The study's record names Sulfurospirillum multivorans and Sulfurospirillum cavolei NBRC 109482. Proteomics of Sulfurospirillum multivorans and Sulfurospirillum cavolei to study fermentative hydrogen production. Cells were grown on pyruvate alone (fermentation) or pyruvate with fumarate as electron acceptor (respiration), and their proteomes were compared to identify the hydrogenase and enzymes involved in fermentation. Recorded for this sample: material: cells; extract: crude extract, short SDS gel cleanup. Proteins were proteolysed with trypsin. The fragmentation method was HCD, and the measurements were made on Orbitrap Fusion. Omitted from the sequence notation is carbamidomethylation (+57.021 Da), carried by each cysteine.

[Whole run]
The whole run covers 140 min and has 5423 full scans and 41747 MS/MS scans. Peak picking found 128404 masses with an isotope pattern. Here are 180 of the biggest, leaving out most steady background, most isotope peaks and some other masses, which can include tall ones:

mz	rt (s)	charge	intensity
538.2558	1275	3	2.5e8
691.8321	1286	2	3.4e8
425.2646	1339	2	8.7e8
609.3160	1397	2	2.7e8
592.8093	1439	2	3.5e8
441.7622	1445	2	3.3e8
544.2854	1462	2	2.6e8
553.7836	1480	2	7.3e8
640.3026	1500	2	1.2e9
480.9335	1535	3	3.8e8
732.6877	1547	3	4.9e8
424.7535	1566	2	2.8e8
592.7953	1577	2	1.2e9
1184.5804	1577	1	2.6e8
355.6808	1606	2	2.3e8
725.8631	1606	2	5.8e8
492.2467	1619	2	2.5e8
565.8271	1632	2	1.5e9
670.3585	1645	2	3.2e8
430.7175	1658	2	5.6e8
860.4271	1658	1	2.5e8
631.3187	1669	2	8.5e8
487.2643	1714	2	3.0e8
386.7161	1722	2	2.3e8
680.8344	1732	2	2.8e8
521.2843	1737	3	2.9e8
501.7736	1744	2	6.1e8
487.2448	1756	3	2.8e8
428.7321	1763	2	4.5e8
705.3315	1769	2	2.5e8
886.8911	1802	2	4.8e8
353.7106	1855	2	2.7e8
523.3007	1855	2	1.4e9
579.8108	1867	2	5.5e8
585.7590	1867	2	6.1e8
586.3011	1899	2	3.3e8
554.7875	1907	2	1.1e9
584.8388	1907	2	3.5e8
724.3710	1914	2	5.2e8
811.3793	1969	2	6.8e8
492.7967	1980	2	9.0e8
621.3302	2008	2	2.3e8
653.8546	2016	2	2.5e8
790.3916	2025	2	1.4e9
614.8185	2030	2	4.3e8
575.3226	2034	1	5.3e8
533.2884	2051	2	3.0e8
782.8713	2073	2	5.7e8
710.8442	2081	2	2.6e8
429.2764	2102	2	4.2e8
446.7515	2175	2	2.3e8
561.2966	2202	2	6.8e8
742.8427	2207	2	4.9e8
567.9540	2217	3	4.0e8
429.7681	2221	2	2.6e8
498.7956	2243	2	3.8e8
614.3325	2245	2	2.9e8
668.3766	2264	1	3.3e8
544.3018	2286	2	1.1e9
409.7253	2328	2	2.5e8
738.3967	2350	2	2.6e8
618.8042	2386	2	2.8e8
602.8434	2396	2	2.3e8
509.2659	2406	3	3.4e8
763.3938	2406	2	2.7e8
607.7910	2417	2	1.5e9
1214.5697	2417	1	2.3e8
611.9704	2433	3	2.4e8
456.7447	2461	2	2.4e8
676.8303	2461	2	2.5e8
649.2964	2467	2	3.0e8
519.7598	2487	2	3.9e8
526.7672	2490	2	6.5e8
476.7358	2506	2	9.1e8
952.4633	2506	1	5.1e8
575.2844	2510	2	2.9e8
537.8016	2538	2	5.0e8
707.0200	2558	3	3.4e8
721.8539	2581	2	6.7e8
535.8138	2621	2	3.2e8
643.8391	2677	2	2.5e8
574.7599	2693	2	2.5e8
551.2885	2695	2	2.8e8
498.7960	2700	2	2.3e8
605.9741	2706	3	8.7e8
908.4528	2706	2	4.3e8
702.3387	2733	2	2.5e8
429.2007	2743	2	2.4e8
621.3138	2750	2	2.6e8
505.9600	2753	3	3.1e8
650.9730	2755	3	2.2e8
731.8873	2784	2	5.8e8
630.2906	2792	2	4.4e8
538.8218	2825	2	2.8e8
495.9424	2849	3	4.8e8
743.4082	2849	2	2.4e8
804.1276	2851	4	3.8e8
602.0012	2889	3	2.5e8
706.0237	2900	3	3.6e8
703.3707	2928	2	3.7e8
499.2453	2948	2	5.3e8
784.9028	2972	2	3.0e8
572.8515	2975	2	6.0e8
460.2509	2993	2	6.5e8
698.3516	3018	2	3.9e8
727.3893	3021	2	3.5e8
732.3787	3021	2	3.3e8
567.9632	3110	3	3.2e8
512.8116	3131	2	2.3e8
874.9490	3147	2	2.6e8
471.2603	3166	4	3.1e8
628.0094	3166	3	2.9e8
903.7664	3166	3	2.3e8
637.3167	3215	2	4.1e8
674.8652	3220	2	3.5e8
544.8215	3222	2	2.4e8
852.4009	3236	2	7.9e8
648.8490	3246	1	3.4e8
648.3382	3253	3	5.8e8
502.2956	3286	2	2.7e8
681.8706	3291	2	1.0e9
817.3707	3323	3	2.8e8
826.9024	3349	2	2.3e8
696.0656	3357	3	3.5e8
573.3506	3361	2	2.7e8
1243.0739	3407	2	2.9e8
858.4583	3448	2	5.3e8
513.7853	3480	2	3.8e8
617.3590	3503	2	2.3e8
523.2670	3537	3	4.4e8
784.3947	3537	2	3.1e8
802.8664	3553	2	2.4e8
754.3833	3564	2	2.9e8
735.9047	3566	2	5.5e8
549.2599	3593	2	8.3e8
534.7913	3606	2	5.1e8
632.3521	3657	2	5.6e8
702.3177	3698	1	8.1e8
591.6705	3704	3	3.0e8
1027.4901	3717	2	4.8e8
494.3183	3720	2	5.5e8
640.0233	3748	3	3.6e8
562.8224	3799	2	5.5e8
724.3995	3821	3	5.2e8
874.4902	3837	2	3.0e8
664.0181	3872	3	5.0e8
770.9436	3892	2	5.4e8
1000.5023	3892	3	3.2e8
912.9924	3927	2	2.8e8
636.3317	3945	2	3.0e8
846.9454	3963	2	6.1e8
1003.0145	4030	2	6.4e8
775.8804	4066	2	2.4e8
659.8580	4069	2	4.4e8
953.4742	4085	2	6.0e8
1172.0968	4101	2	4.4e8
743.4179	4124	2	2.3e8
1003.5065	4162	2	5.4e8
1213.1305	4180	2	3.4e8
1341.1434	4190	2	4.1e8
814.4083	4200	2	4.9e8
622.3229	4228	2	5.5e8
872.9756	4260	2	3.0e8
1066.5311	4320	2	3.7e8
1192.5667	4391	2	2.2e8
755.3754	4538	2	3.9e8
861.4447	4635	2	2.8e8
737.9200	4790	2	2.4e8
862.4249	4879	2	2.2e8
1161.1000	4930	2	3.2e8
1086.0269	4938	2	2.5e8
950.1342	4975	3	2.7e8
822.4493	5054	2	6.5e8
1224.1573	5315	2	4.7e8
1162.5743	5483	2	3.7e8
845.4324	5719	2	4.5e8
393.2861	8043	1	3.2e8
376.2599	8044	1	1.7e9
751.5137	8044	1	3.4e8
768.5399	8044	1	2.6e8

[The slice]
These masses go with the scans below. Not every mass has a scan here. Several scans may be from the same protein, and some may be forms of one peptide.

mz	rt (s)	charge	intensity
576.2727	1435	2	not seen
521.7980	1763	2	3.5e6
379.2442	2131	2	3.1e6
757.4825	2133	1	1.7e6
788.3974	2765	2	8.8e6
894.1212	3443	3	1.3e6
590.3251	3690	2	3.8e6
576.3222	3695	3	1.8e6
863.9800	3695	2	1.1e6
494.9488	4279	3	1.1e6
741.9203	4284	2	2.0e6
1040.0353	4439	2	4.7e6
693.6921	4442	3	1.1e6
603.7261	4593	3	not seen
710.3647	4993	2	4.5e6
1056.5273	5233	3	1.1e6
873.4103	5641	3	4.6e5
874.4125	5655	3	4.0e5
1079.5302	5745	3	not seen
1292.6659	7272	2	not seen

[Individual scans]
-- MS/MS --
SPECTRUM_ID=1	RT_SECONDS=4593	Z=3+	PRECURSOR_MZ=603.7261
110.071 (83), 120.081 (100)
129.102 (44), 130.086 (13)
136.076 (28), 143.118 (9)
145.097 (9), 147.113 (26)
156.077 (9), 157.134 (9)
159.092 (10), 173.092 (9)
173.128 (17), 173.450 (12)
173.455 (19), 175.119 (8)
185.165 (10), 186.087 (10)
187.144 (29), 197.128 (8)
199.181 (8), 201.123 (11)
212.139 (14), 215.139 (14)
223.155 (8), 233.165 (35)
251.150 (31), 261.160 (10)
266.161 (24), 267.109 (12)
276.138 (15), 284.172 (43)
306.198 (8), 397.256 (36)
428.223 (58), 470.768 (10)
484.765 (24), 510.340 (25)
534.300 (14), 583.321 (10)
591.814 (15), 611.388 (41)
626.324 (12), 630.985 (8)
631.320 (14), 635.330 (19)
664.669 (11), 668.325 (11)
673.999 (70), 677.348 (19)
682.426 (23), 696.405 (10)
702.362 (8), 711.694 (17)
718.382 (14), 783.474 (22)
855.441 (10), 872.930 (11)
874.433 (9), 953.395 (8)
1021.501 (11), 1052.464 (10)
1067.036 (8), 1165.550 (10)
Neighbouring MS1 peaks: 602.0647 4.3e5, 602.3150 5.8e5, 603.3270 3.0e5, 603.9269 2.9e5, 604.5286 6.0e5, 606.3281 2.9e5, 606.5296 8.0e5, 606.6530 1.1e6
Assigned peaks: none made
Top candidate: not identified
Part of the spectrum fits: M[+15.9949]KTIVEHIVDSLNEQHEIVTATILHK (5+), giving 147.113 = y1, 276.138 = b2, 284.172 = y2, 397.256 = y3, 510.340 = y4, 611.388 = y5, 682.426 = y6, 718.382 = b6, 783.474 = y7, 855.441 = b7

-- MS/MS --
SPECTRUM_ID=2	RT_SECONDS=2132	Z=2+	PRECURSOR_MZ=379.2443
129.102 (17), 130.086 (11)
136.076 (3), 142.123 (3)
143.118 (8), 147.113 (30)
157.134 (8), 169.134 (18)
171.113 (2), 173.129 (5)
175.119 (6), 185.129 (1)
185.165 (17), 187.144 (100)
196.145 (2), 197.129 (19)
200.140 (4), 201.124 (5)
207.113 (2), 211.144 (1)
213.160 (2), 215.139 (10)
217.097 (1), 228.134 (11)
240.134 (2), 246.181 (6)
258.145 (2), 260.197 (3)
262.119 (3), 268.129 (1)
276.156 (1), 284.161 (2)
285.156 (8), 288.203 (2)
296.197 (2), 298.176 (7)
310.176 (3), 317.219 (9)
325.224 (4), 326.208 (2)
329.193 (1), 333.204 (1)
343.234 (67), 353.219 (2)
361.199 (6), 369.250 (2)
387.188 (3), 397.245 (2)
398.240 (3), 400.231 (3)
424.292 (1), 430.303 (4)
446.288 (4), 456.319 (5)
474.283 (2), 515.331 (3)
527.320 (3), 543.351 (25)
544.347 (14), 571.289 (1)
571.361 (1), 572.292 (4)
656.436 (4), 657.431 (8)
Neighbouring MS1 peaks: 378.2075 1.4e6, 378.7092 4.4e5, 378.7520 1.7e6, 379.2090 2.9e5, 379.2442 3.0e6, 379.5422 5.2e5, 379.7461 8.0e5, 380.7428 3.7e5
Assigned peaks: 147.113 = y1, 246.181 = y2, 343.234 = y3, 456.319 = y4, 543.351 = y5, 656.436 = y6, 215.139 = b2, 129.102 = y1-H2O, 130.086 = y1-NH3, 325.224 = y3-H2O, 326.208 = y3-NH3, 197.129 = b2-H2O, 284.161 = b3-H2O, 397.245 = b4-H2O, 187.144 = a2, 173.129 = internal LS-CO, 201.124 = internal LS, 211.144 = internal LP, 298.176 = internal SLP
Top candidate: TLSLPVK, very high
Probably co-isolated: VINIGIK (2+), giving 213.160 = b2, 260.197 = y2, 317.219 = y3, 430.303 = y4, 544.347 = y5, 657.431 = y6

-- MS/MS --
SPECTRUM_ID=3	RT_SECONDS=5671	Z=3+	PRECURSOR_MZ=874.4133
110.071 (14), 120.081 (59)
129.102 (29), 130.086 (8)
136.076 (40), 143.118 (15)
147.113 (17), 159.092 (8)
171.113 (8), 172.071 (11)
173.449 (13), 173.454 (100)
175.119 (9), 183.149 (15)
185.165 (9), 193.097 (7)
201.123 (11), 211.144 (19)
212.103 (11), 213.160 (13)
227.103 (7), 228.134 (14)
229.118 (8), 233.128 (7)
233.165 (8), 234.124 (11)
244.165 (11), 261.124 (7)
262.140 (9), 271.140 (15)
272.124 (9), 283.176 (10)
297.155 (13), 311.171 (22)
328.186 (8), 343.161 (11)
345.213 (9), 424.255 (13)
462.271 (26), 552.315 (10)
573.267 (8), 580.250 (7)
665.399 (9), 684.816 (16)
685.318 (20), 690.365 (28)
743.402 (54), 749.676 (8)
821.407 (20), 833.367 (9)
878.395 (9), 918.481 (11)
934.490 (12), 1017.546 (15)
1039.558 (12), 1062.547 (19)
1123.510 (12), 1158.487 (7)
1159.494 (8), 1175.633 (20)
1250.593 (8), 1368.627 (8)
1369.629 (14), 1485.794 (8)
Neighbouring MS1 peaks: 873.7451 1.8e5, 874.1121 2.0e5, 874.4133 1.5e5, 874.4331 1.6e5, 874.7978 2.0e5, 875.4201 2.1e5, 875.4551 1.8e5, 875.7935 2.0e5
Assigned peaks: 147.113 = y1, 262.140 = y2, 833.367 = y7, 1158.487 = y10, 1368.627 = y12, 684.816 = y12^2+, 211.144 = b2, 1250.593 = b10, 129.102 = y1-H2O, 130.086 = y1-NH3, 183.149 = a2, 110.071 = H immonium, 120.081 = F immonium, 136.076 = Y immonium, 159.092 = W immonium, 685.318 = y12^2+ isotope, 1159.494 = y10 isotope, 1369.629 = y12 isotope
Top candidate: LPYPMSWFLDPIGMHSSSYFDK with an M+3 precursor, high

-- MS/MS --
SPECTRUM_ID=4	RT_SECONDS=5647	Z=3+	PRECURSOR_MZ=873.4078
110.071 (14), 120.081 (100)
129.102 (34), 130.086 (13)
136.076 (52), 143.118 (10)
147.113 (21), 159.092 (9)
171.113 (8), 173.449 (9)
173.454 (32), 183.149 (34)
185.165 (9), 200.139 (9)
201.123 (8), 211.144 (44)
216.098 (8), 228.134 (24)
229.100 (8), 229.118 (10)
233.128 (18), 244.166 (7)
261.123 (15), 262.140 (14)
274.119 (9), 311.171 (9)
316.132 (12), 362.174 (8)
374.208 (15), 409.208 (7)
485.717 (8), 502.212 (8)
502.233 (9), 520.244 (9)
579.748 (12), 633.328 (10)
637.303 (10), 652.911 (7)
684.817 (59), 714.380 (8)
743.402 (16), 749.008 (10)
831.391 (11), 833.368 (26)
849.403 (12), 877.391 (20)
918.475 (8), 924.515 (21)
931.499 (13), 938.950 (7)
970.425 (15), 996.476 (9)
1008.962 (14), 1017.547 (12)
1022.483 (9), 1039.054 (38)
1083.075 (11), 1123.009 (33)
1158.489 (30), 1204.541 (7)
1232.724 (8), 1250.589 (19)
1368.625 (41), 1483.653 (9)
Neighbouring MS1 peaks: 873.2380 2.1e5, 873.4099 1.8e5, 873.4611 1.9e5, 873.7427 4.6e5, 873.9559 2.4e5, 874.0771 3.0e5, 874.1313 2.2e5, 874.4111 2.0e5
Assigned peaks: 147.113 = y1, 262.140 = y2, 409.208 = y3, 833.368 = y7, 970.425 = y8, 485.717 = y8^2+, 1158.489 = y10, 579.748 = y10^2+, 1368.625 = y12, 684.817 = y12^2+, 1483.653 = y13, 1008.962 = y17^2+, 1123.009 = y19^2+, 749.008 = y19^3+, 1204.541 = y20^2+, 211.144 = b2, 374.208 = b3, 1022.483 = b8, 1250.589 = b10, 129.102 = y1-H2O, 130.086 = y1-NH3, 183.149 = a2, 143.118 = internal IG-CO, 171.113 = internal IG, 201.123 = internal LD-CO, 229.100 = internal PM, 229.118 = internal LD, 233.128 = internal PY-CO, 261.123 = internal PY, 274.119 = internal SW, 316.132 = internal PMS, 502.212 = internal PMSW, 110.071 = H immonium, 120.081 = F immonium, 136.076 = Y immonium, 159.092 = W immonium
Top candidate: LPYPMSWFLDPIGMHSSSYFDK, very high

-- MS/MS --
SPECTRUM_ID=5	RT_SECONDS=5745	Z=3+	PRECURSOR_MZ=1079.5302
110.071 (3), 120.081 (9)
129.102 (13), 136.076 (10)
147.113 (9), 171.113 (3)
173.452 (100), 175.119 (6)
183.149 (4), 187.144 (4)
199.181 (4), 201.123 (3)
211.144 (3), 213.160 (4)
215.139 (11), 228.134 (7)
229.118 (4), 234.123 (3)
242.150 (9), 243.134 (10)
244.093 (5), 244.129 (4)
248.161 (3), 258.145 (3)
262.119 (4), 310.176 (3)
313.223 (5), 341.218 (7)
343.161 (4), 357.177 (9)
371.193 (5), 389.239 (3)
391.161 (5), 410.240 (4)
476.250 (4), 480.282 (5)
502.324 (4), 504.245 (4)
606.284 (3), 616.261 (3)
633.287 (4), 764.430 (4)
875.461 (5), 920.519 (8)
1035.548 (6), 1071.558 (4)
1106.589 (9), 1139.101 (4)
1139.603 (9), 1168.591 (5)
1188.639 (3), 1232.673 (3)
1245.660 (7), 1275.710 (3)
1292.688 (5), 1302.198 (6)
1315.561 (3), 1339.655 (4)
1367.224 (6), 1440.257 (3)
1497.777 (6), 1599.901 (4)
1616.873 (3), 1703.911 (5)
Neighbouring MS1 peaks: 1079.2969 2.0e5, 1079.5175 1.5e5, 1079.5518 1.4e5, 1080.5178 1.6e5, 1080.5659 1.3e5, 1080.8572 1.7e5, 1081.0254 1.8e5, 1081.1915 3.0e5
Assigned peaks: none made
Top candidate: unidentified

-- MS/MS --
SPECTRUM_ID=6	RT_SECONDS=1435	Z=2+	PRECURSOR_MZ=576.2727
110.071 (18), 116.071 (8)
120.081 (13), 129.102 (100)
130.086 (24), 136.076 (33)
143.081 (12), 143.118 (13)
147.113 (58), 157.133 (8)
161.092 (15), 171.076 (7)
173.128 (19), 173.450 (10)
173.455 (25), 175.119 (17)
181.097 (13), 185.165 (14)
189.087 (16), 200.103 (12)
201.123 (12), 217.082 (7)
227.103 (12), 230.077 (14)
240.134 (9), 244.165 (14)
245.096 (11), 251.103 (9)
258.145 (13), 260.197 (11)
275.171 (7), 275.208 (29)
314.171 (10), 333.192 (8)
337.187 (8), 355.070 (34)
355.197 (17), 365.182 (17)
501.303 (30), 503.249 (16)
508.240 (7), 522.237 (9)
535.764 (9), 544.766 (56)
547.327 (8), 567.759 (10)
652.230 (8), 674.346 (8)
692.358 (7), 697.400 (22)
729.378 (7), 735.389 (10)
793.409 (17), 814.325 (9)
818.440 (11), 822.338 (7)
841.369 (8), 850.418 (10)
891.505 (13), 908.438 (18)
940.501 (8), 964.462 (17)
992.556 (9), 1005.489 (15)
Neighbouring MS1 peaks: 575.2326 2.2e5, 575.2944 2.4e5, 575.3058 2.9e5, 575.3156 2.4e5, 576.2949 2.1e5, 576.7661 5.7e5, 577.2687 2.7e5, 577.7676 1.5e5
Assigned peaks: none made
Top candidate: no reliable match

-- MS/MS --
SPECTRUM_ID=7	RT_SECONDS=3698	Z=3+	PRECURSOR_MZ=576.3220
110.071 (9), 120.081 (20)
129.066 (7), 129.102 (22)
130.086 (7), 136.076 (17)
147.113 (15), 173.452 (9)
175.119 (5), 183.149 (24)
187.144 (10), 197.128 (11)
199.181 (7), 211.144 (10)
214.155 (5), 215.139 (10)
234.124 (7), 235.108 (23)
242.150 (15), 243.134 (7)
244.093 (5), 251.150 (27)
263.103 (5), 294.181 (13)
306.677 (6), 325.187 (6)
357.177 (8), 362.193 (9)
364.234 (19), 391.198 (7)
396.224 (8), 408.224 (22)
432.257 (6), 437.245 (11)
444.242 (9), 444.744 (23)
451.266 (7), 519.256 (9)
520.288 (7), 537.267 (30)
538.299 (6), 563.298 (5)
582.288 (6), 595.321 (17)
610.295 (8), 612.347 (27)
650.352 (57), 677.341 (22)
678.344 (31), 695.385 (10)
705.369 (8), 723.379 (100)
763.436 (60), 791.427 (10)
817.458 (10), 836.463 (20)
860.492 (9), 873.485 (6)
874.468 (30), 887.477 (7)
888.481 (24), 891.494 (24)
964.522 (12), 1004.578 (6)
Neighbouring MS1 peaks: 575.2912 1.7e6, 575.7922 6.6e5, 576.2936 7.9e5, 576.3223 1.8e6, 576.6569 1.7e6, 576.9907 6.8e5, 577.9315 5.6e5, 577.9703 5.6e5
Assigned peaks: 147.113 = y1, 294.181 = y2, 408.224 = y3, 537.267 = y4, 650.352 = y5, 763.436 = y6, 891.494 = y7, 1004.578 = y8, 251.150 = b2, 364.234 = b3, 451.266 = b4, 538.299 = b5, 595.321 = b6, 723.379 = b7, 362.193 = b7^2+, 836.463 = b8, 964.522 = b9, 129.102 = y1-H2O, 130.086 = y1-NH3, 391.198 = y3-NH3, 519.256 = y4-H2O, 873.485 = y7-H2O, 874.468 = y7-NH3, 437.245 = y7-H2O^2+, 520.288 = b5-H2O, 705.369 = b7-H2O, 695.385 = a7, 214.155 = internal QI-CO, 215.139 = internal LE-CO, 242.150 = internal QI, 243.134 = internal LE, 244.093 = internal EN, 357.177 = internal LEN, 110.071 = H immonium, 120.081 = F immonium
Top candidate: LHLSSGQIQLLENFK, very high
Probably co-isolated: DFPINMVTGR (2+), giving 175.119 = y1, 263.103 = b2, 432.257 = y4, 563.298 = y5, 677.341 = y6, 887.477 = y8

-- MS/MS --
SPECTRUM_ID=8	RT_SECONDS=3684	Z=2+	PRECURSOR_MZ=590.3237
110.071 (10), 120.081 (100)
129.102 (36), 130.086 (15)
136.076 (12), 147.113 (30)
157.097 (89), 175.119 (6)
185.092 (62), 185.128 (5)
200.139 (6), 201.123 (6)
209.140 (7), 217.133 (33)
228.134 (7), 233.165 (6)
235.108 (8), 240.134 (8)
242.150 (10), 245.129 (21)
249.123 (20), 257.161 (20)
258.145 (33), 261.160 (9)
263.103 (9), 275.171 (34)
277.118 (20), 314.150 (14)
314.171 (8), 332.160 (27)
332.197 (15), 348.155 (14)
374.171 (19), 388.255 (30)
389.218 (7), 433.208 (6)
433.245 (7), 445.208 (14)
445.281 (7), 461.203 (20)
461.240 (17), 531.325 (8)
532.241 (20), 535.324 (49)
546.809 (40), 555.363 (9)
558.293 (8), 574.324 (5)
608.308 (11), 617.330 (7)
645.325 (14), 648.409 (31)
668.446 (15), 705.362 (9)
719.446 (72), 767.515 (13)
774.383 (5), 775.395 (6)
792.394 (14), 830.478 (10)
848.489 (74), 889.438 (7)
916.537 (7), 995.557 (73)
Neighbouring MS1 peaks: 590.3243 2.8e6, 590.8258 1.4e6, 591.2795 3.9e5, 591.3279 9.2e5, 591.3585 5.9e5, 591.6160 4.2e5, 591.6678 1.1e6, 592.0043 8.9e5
Assigned peaks: 147.113 = y1, 275.171 = y2, 388.255 = y3, 535.324 = y4, 648.409 = y5, 719.446 = y6, 848.489 = y7, 995.557 = y8, 546.809 = y9^2+, 185.092 = b2, 332.160 = b3, 461.203 = b4, 532.241 = b5, 645.325 = b6, 792.394 = b7, 129.102 = y1-H2O, 130.086 = y1-NH3, 257.161 = y2-H2O, 258.145 = y2-NH3, 830.478 = y7-H2O, 314.150 = b3-H2O, 774.383 = b7-H2O, 157.097 = a2, 433.208 = a4, 617.330 = a6, 185.128 = internal AI, 217.133 = internal PF-CO, 233.165 = internal IF-CO, 242.150 = internal IQ, 245.129 = internal PF, 249.123 = internal FE-CO, 261.160 = internal IF, 277.118 = internal FE, 314.171 = internal EAI, 332.197 = internal AIF, 348.155 = internal FEA, 374.171 = internal PFE, 389.218 = internal FIQ, 445.208 = internal PFEA, 445.281 = internal AIFI, 461.240 = internal FEAI, 558.293 = internal PFEAI, 705.362 = internal PFEAIF, 120.081 = F immonium
Top candidate: SPFEAIFIQK, very high

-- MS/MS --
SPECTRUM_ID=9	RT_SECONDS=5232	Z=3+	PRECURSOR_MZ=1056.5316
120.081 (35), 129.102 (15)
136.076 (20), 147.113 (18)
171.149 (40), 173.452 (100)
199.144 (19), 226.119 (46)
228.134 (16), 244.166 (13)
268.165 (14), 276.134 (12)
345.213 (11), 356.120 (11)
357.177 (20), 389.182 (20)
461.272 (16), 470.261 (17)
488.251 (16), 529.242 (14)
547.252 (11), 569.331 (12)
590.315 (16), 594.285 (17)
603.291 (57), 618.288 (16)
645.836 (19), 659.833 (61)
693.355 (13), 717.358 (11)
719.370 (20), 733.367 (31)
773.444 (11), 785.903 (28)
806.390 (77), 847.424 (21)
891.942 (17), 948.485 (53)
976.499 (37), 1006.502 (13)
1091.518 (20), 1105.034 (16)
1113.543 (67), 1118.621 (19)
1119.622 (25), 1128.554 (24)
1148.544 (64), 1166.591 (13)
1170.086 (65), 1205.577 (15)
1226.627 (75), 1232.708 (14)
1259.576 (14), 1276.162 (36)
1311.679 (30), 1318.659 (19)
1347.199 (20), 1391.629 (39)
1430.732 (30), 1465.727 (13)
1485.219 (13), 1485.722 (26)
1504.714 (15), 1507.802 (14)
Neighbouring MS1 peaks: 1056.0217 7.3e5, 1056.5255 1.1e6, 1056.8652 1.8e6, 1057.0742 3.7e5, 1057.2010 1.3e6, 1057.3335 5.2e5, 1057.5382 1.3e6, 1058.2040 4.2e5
Assigned peaks: 147.113 = y1, 461.272 = y4, 590.315 = y5, 806.390 = y7, 976.499 = y9, 1091.518 = y10, 1148.544 = y11, 1391.629 = y13, 1504.714 = y14, 1485.219 = y26^2+, 199.144 = b2, 129.102 = y1-H2O, 1259.576 = y12-NH3, 693.355 = b12-H2O^2+, 171.149 = a2, 357.177 = internal IDQ, 389.182 = internal PQY, 488.251 = internal VPQY, 120.081 = F immonium, 136.076 = Y immonium, 1485.722 = y26^2+ isotope
Top candidate: VVPQYVFGHFTQLFIDQGDGISEENSIK, high

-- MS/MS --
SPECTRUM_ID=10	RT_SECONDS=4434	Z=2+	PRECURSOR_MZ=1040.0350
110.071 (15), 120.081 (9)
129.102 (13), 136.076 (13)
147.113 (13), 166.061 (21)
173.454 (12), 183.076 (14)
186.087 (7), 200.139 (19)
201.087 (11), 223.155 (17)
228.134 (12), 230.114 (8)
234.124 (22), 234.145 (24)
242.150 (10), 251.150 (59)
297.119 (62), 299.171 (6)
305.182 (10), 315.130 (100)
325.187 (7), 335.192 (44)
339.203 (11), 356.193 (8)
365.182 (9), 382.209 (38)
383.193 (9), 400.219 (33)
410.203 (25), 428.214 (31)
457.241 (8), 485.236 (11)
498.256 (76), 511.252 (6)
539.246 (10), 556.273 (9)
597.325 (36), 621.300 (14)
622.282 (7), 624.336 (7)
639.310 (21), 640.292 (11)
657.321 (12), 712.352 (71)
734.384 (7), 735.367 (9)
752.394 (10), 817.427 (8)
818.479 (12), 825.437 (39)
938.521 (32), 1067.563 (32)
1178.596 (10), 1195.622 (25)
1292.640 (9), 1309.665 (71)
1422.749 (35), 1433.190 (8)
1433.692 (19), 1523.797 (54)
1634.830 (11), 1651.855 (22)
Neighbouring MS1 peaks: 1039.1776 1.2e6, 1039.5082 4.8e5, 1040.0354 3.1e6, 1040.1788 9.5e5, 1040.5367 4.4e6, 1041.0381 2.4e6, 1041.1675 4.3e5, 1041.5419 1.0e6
Assigned peaks: 147.113 = y1, 234.145 = y2, 335.192 = y3, 498.256 = y4, 597.325 = y5, 712.352 = y6, 825.437 = y7, 938.521 = y8, 1067.563 = y9, 1195.622 = y10, 1309.665 = y11, 1422.749 = y12, 1523.797 = y13, 1651.855 = y14, 201.087 = b2, 315.130 = b3, 428.214 = b4, 556.273 = b5, 657.321 = b6, 129.102 = y1-H2O, 1178.596 = y10-NH3, 1292.640 = y11-NH3, 1634.830 = y14-NH3, 817.427 = y14-H2O^2+, 183.076 = b2-H2O, 297.119 = b3-H2O, 410.203 = b4-H2O, 539.246 = b5-NH3, 639.310 = b6-H2O, 640.292 = b6-NH3, 752.394 = b7-H2O, 400.219 = a4, 186.087 = internal AN, 200.139 = internal NI-CO, 228.134 = internal NI, 230.114 = internal QT, 242.150 = internal IQ, 299.171 = internal ANI, 356.193 = internal NIQ, 457.241 = internal NIQT, 485.236 = internal LNQE, 136.076 = Y immonium
Top candidate: EANIQTLNQELIDVYTSK, very high

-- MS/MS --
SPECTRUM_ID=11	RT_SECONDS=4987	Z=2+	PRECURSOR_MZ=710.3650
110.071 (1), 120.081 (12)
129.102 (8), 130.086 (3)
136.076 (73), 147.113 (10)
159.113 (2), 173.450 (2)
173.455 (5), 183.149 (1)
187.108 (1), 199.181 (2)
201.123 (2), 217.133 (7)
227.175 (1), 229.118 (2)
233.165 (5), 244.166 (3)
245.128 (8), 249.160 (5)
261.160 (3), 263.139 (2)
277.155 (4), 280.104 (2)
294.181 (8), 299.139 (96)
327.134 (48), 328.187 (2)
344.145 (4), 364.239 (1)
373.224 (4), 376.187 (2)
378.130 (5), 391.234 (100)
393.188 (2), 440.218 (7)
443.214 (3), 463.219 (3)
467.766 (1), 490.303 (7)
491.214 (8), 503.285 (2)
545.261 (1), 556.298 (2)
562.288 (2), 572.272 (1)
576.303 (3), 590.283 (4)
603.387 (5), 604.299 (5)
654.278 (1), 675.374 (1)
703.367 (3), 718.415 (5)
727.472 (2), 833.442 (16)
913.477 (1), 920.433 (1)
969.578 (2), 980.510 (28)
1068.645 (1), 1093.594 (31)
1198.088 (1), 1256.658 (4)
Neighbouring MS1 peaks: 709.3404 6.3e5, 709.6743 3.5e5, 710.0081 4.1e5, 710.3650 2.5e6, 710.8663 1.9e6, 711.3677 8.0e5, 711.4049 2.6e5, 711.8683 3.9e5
Assigned peaks: 147.113 = y1, 294.181 = y2, 391.234 = y3, 490.303 = y4, 603.387 = y5, 718.415 = y6, 833.442 = y7, 980.510 = y8, 1093.594 = y9, 1256.658 = y10, 327.134 = b2, 440.218 = b3, 129.102 = y1-H2O, 130.086 = y1-NH3, 277.155 = y2-NH3, 373.224 = y3-H2O, 299.139 = a2, 201.123 = internal DL-CO, 217.133 = internal PF-CO, 229.118 = internal DL, 233.165 = internal LF-CO, 245.128 = internal PF, 261.160 = internal LF, 328.187 = internal DLV, 344.145 = internal DDL, 376.187 = internal LFD, 378.130 = internal FDD, 443.214 = internal DDLV, 491.214 = internal LFDD, 120.081 = F immonium, 136.076 = Y immonium
Top candidate: YYLFDDLVPFK, very high

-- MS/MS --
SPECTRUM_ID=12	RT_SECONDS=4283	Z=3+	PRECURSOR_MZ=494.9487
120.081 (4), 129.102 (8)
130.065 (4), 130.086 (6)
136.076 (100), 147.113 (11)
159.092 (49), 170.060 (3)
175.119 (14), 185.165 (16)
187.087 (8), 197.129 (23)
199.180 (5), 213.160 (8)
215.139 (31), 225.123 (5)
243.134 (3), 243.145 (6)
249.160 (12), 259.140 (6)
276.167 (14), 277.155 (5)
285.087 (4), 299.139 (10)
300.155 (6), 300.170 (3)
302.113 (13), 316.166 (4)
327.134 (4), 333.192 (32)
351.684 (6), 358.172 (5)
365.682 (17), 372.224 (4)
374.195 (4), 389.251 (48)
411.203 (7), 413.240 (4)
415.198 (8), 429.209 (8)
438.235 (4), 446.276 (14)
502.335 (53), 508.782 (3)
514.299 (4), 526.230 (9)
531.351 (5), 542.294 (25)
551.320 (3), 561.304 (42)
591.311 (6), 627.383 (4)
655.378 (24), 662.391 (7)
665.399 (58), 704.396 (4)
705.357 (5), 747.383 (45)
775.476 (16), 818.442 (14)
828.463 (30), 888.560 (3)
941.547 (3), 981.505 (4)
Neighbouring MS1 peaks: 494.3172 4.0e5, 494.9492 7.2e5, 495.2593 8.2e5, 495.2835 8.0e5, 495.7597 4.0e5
Assigned peaks: 175.119 = y1, 276.167 = y2, 389.251 = y3, 502.335 = y4, 665.399 = y5, 828.463 = y6, 941.547 = y7, 243.145 = b2, 358.172 = b3, 429.209 = b4, 542.294 = b5, 655.378 = b6, 818.442 = b7, 981.505 = b8, 259.140 = y2-NH3, 372.224 = y3-NH3, 411.203 = b4-H2O, 514.299 = a5, 627.383 = a6, 197.129 = internal LT-H2O, 215.139 = internal LT, 249.160 = internal LY-CO, 277.155 = internal LY, 299.139 = internal YY-CO, 300.155 = internal DAI, 327.134 = internal YY, 413.240 = internal DAIL, 136.076 = Y immonium
Top candidate: NKDAILYYILTR, very high

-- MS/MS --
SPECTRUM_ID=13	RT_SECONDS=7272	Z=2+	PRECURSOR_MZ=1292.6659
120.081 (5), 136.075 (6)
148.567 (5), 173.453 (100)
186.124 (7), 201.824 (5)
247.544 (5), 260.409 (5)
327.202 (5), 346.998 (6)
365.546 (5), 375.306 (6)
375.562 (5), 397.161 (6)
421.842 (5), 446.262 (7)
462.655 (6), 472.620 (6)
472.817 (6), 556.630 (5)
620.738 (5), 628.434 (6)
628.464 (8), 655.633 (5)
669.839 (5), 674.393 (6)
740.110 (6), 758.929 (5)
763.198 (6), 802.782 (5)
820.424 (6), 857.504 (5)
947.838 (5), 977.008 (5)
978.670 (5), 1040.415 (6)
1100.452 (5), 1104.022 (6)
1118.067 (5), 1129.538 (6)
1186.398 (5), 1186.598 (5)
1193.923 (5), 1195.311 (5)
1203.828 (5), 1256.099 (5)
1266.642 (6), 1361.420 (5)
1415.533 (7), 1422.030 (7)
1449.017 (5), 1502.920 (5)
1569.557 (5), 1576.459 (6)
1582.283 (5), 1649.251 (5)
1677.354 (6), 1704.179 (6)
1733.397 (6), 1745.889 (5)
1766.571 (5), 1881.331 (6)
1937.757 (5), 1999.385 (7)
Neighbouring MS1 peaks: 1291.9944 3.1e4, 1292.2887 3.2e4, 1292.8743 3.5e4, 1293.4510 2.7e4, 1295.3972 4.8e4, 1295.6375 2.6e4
Assigned peaks: none made
Top candidate: not identified

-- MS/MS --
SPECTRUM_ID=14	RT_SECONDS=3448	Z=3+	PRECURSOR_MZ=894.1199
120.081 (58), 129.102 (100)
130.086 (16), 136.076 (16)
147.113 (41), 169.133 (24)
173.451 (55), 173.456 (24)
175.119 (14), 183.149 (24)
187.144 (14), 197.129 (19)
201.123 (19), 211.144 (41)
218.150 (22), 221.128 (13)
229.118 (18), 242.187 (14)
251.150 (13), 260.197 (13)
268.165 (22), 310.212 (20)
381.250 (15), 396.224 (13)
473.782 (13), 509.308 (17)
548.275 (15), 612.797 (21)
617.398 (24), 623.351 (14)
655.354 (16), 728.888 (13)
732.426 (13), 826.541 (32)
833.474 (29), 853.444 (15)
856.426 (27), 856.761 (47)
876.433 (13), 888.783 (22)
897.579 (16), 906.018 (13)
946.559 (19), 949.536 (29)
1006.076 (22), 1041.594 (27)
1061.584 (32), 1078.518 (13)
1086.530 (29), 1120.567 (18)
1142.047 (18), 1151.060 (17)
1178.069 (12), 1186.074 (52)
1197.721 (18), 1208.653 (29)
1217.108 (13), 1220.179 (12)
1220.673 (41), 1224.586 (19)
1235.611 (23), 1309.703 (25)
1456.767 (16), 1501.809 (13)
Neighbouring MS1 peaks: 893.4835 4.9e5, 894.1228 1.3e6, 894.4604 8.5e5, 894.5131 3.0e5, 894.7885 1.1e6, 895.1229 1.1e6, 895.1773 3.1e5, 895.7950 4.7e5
Assigned peaks: 147.113 = y1, 260.197 = y2, 617.398 = y5, 732.426 = y6, 833.474 = y7, 946.559 = y8, 473.782 = y8^2+, 1061.584 = y9, 1208.653 = y10, 1309.703 = y11, 655.354 = y11^2+, 1456.767 = y12, 728.888 = y12^2+, 1086.530 = y18^2+, 1186.074 = y20^2+, 1235.611 = y21^2+, 856.426 = y22^3+, 211.144 = b2, 310.212 = b3, 381.250 = b4, 509.308 = b5, 623.351 = b6, 853.444 = b8, 1224.586 = b11, 129.102 = y1-H2O, 130.086 = y1-NH3, 242.187 = y2-H2O, 1142.047 = y19-NH3^2+, 1078.518 = b10-NH3, 183.149 = a2, 169.133 = internal PV-CO, 197.129 = internal PV, 201.123 = internal DL-CO, 229.118 = internal DL, 268.165 = internal PVA, 396.224 = internal PVAQ, 120.081 = F immonium, 856.761 = y22^3+ isotope
Top candidate: LPVAQNTENQEFTFDLTDKQTIK, high

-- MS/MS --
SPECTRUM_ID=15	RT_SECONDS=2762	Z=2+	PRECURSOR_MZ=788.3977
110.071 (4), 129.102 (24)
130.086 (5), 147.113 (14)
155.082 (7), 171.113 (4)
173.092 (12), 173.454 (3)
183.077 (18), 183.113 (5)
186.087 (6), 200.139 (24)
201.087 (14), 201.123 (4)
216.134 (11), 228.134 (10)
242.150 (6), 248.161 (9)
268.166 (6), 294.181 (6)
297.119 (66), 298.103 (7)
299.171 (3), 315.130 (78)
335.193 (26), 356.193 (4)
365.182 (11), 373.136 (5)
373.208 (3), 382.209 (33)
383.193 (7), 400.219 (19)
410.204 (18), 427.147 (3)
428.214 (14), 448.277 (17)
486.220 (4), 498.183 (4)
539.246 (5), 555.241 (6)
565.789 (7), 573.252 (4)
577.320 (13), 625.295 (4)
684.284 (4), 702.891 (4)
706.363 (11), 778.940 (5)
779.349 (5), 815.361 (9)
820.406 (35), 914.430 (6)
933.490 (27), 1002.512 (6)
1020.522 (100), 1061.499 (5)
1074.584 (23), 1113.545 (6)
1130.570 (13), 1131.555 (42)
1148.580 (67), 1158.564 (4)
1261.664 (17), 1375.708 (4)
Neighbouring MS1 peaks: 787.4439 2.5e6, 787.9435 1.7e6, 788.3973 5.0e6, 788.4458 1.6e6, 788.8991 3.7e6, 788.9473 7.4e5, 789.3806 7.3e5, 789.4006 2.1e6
Assigned peaks: 147.113 = y1, 248.161 = y2, 335.193 = y3, 448.277 = y4, 577.320 = y5, 706.363 = y6, 820.406 = y7, 933.490 = y8, 1020.522 = y9, 1148.580 = y10, 1261.664 = y11, 1375.708 = y12, 201.087 = b2, 315.130 = b3, 428.214 = b4, 129.102 = y1-H2O, 130.086 = y1-NH3, 1002.512 = y9-H2O, 1130.570 = y10-H2O, 1131.555 = y10-NH3, 565.789 = y10-H2O^2+, 183.077 = b2-H2O, 297.119 = b3-H2O, 298.103 = b3-NH3, 410.204 = b4-H2O, 539.246 = b5-NH3, 625.295 = b6-H2O, 173.092 = a2, 400.219 = a4, 183.113 = internal SL-H2O, 186.087 = internal AN, 200.139 = internal NI-CO, 201.123 = internal SL, 228.134 = internal NI, 242.150 = internal IQ, 299.171 = internal ANI, 356.193 = internal NIQ, 373.136 = internal NEE, 486.220 = internal LNEE
Top candidate: EANIQSLNEELSTK, very high

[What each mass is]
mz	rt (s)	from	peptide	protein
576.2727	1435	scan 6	unknown	-
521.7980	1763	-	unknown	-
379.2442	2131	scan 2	TLSLPVK	Capsule polysaccharide biosynthesis protein (A0AA86AQ25)
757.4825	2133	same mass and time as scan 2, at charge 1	TLSLPVK	Capsule polysaccharide biosynthesis protein (A0AA86AQ25)
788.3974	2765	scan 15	EANIQSLNEELSTK	Capsule polysaccharide biosynthesis protein (A0AA86AQ25)
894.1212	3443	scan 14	LPVAQNTENQEFTFDLTDKQTIK	Capsule polysaccharide biosynthesis protein (A0AA86AQ25)
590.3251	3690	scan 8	SPFEAIFIQK	Capsule polysaccharide biosynthesis protein (A0AA86AQ25)
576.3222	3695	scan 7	LHLSSGQIQLLENFK	Capsule polysaccharide biosynthesis protein (A0AA86AQ25)
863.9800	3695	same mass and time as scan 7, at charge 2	LHLSSGQIQLLENFK	Capsule polysaccharide biosynthesis protein (A0AA86AQ25)
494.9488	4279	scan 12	NKDAILYYILTR	Capsule polysaccharide biosynthesis protein (A0AA86AQ25)
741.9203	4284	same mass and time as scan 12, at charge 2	NKDAILYYILTR	Capsule polysaccharide biosynthesis protein (A0AA86AQ25)
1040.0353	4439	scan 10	EANIQTLNQELIDVYTSK	Capsule polysaccharide biosynthesis protein (A0AA86AQ25)
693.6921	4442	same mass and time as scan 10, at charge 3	EANIQTLNQELIDVYTSK	Capsule polysaccharide biosynthesis protein (A0AA86AQ25)
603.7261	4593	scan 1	unknown	-
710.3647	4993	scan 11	YYLFDDLVPFK	Capsule polysaccharide biosynthesis protein (A0AA86AQ25)
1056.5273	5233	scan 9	VVPQYVFGHFTQLFIDQGDGISEENSIK	Capsule polysaccharide biosynthesis protein (A0AA86AQ25)
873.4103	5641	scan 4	LPYPMSWFLDPIGMHSSSYFDK	Capsule polysaccharide biosynthesis protein (A0AA86AQ25)
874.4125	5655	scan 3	LPYPMSWFLDPIGMHSSSYFDK with an M+3 precursor	Capsule polysaccharide biosynthesis protein (A0AA86AQ25)
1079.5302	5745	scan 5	unknown	-
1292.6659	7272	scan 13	unknown	-

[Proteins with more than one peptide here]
- Scans 2, 3, 4, 7, 8, 9, 10, 11, 12, 14 and 15: 10 peptides of Capsule polysaccharide biosynthesis protein (SMUL_2545, A0AA86AQ25). These scans cover residues 144-165, 173-187, 198-207, 224-234, 343-361, 419-469 and 568-599 of its 618 residues.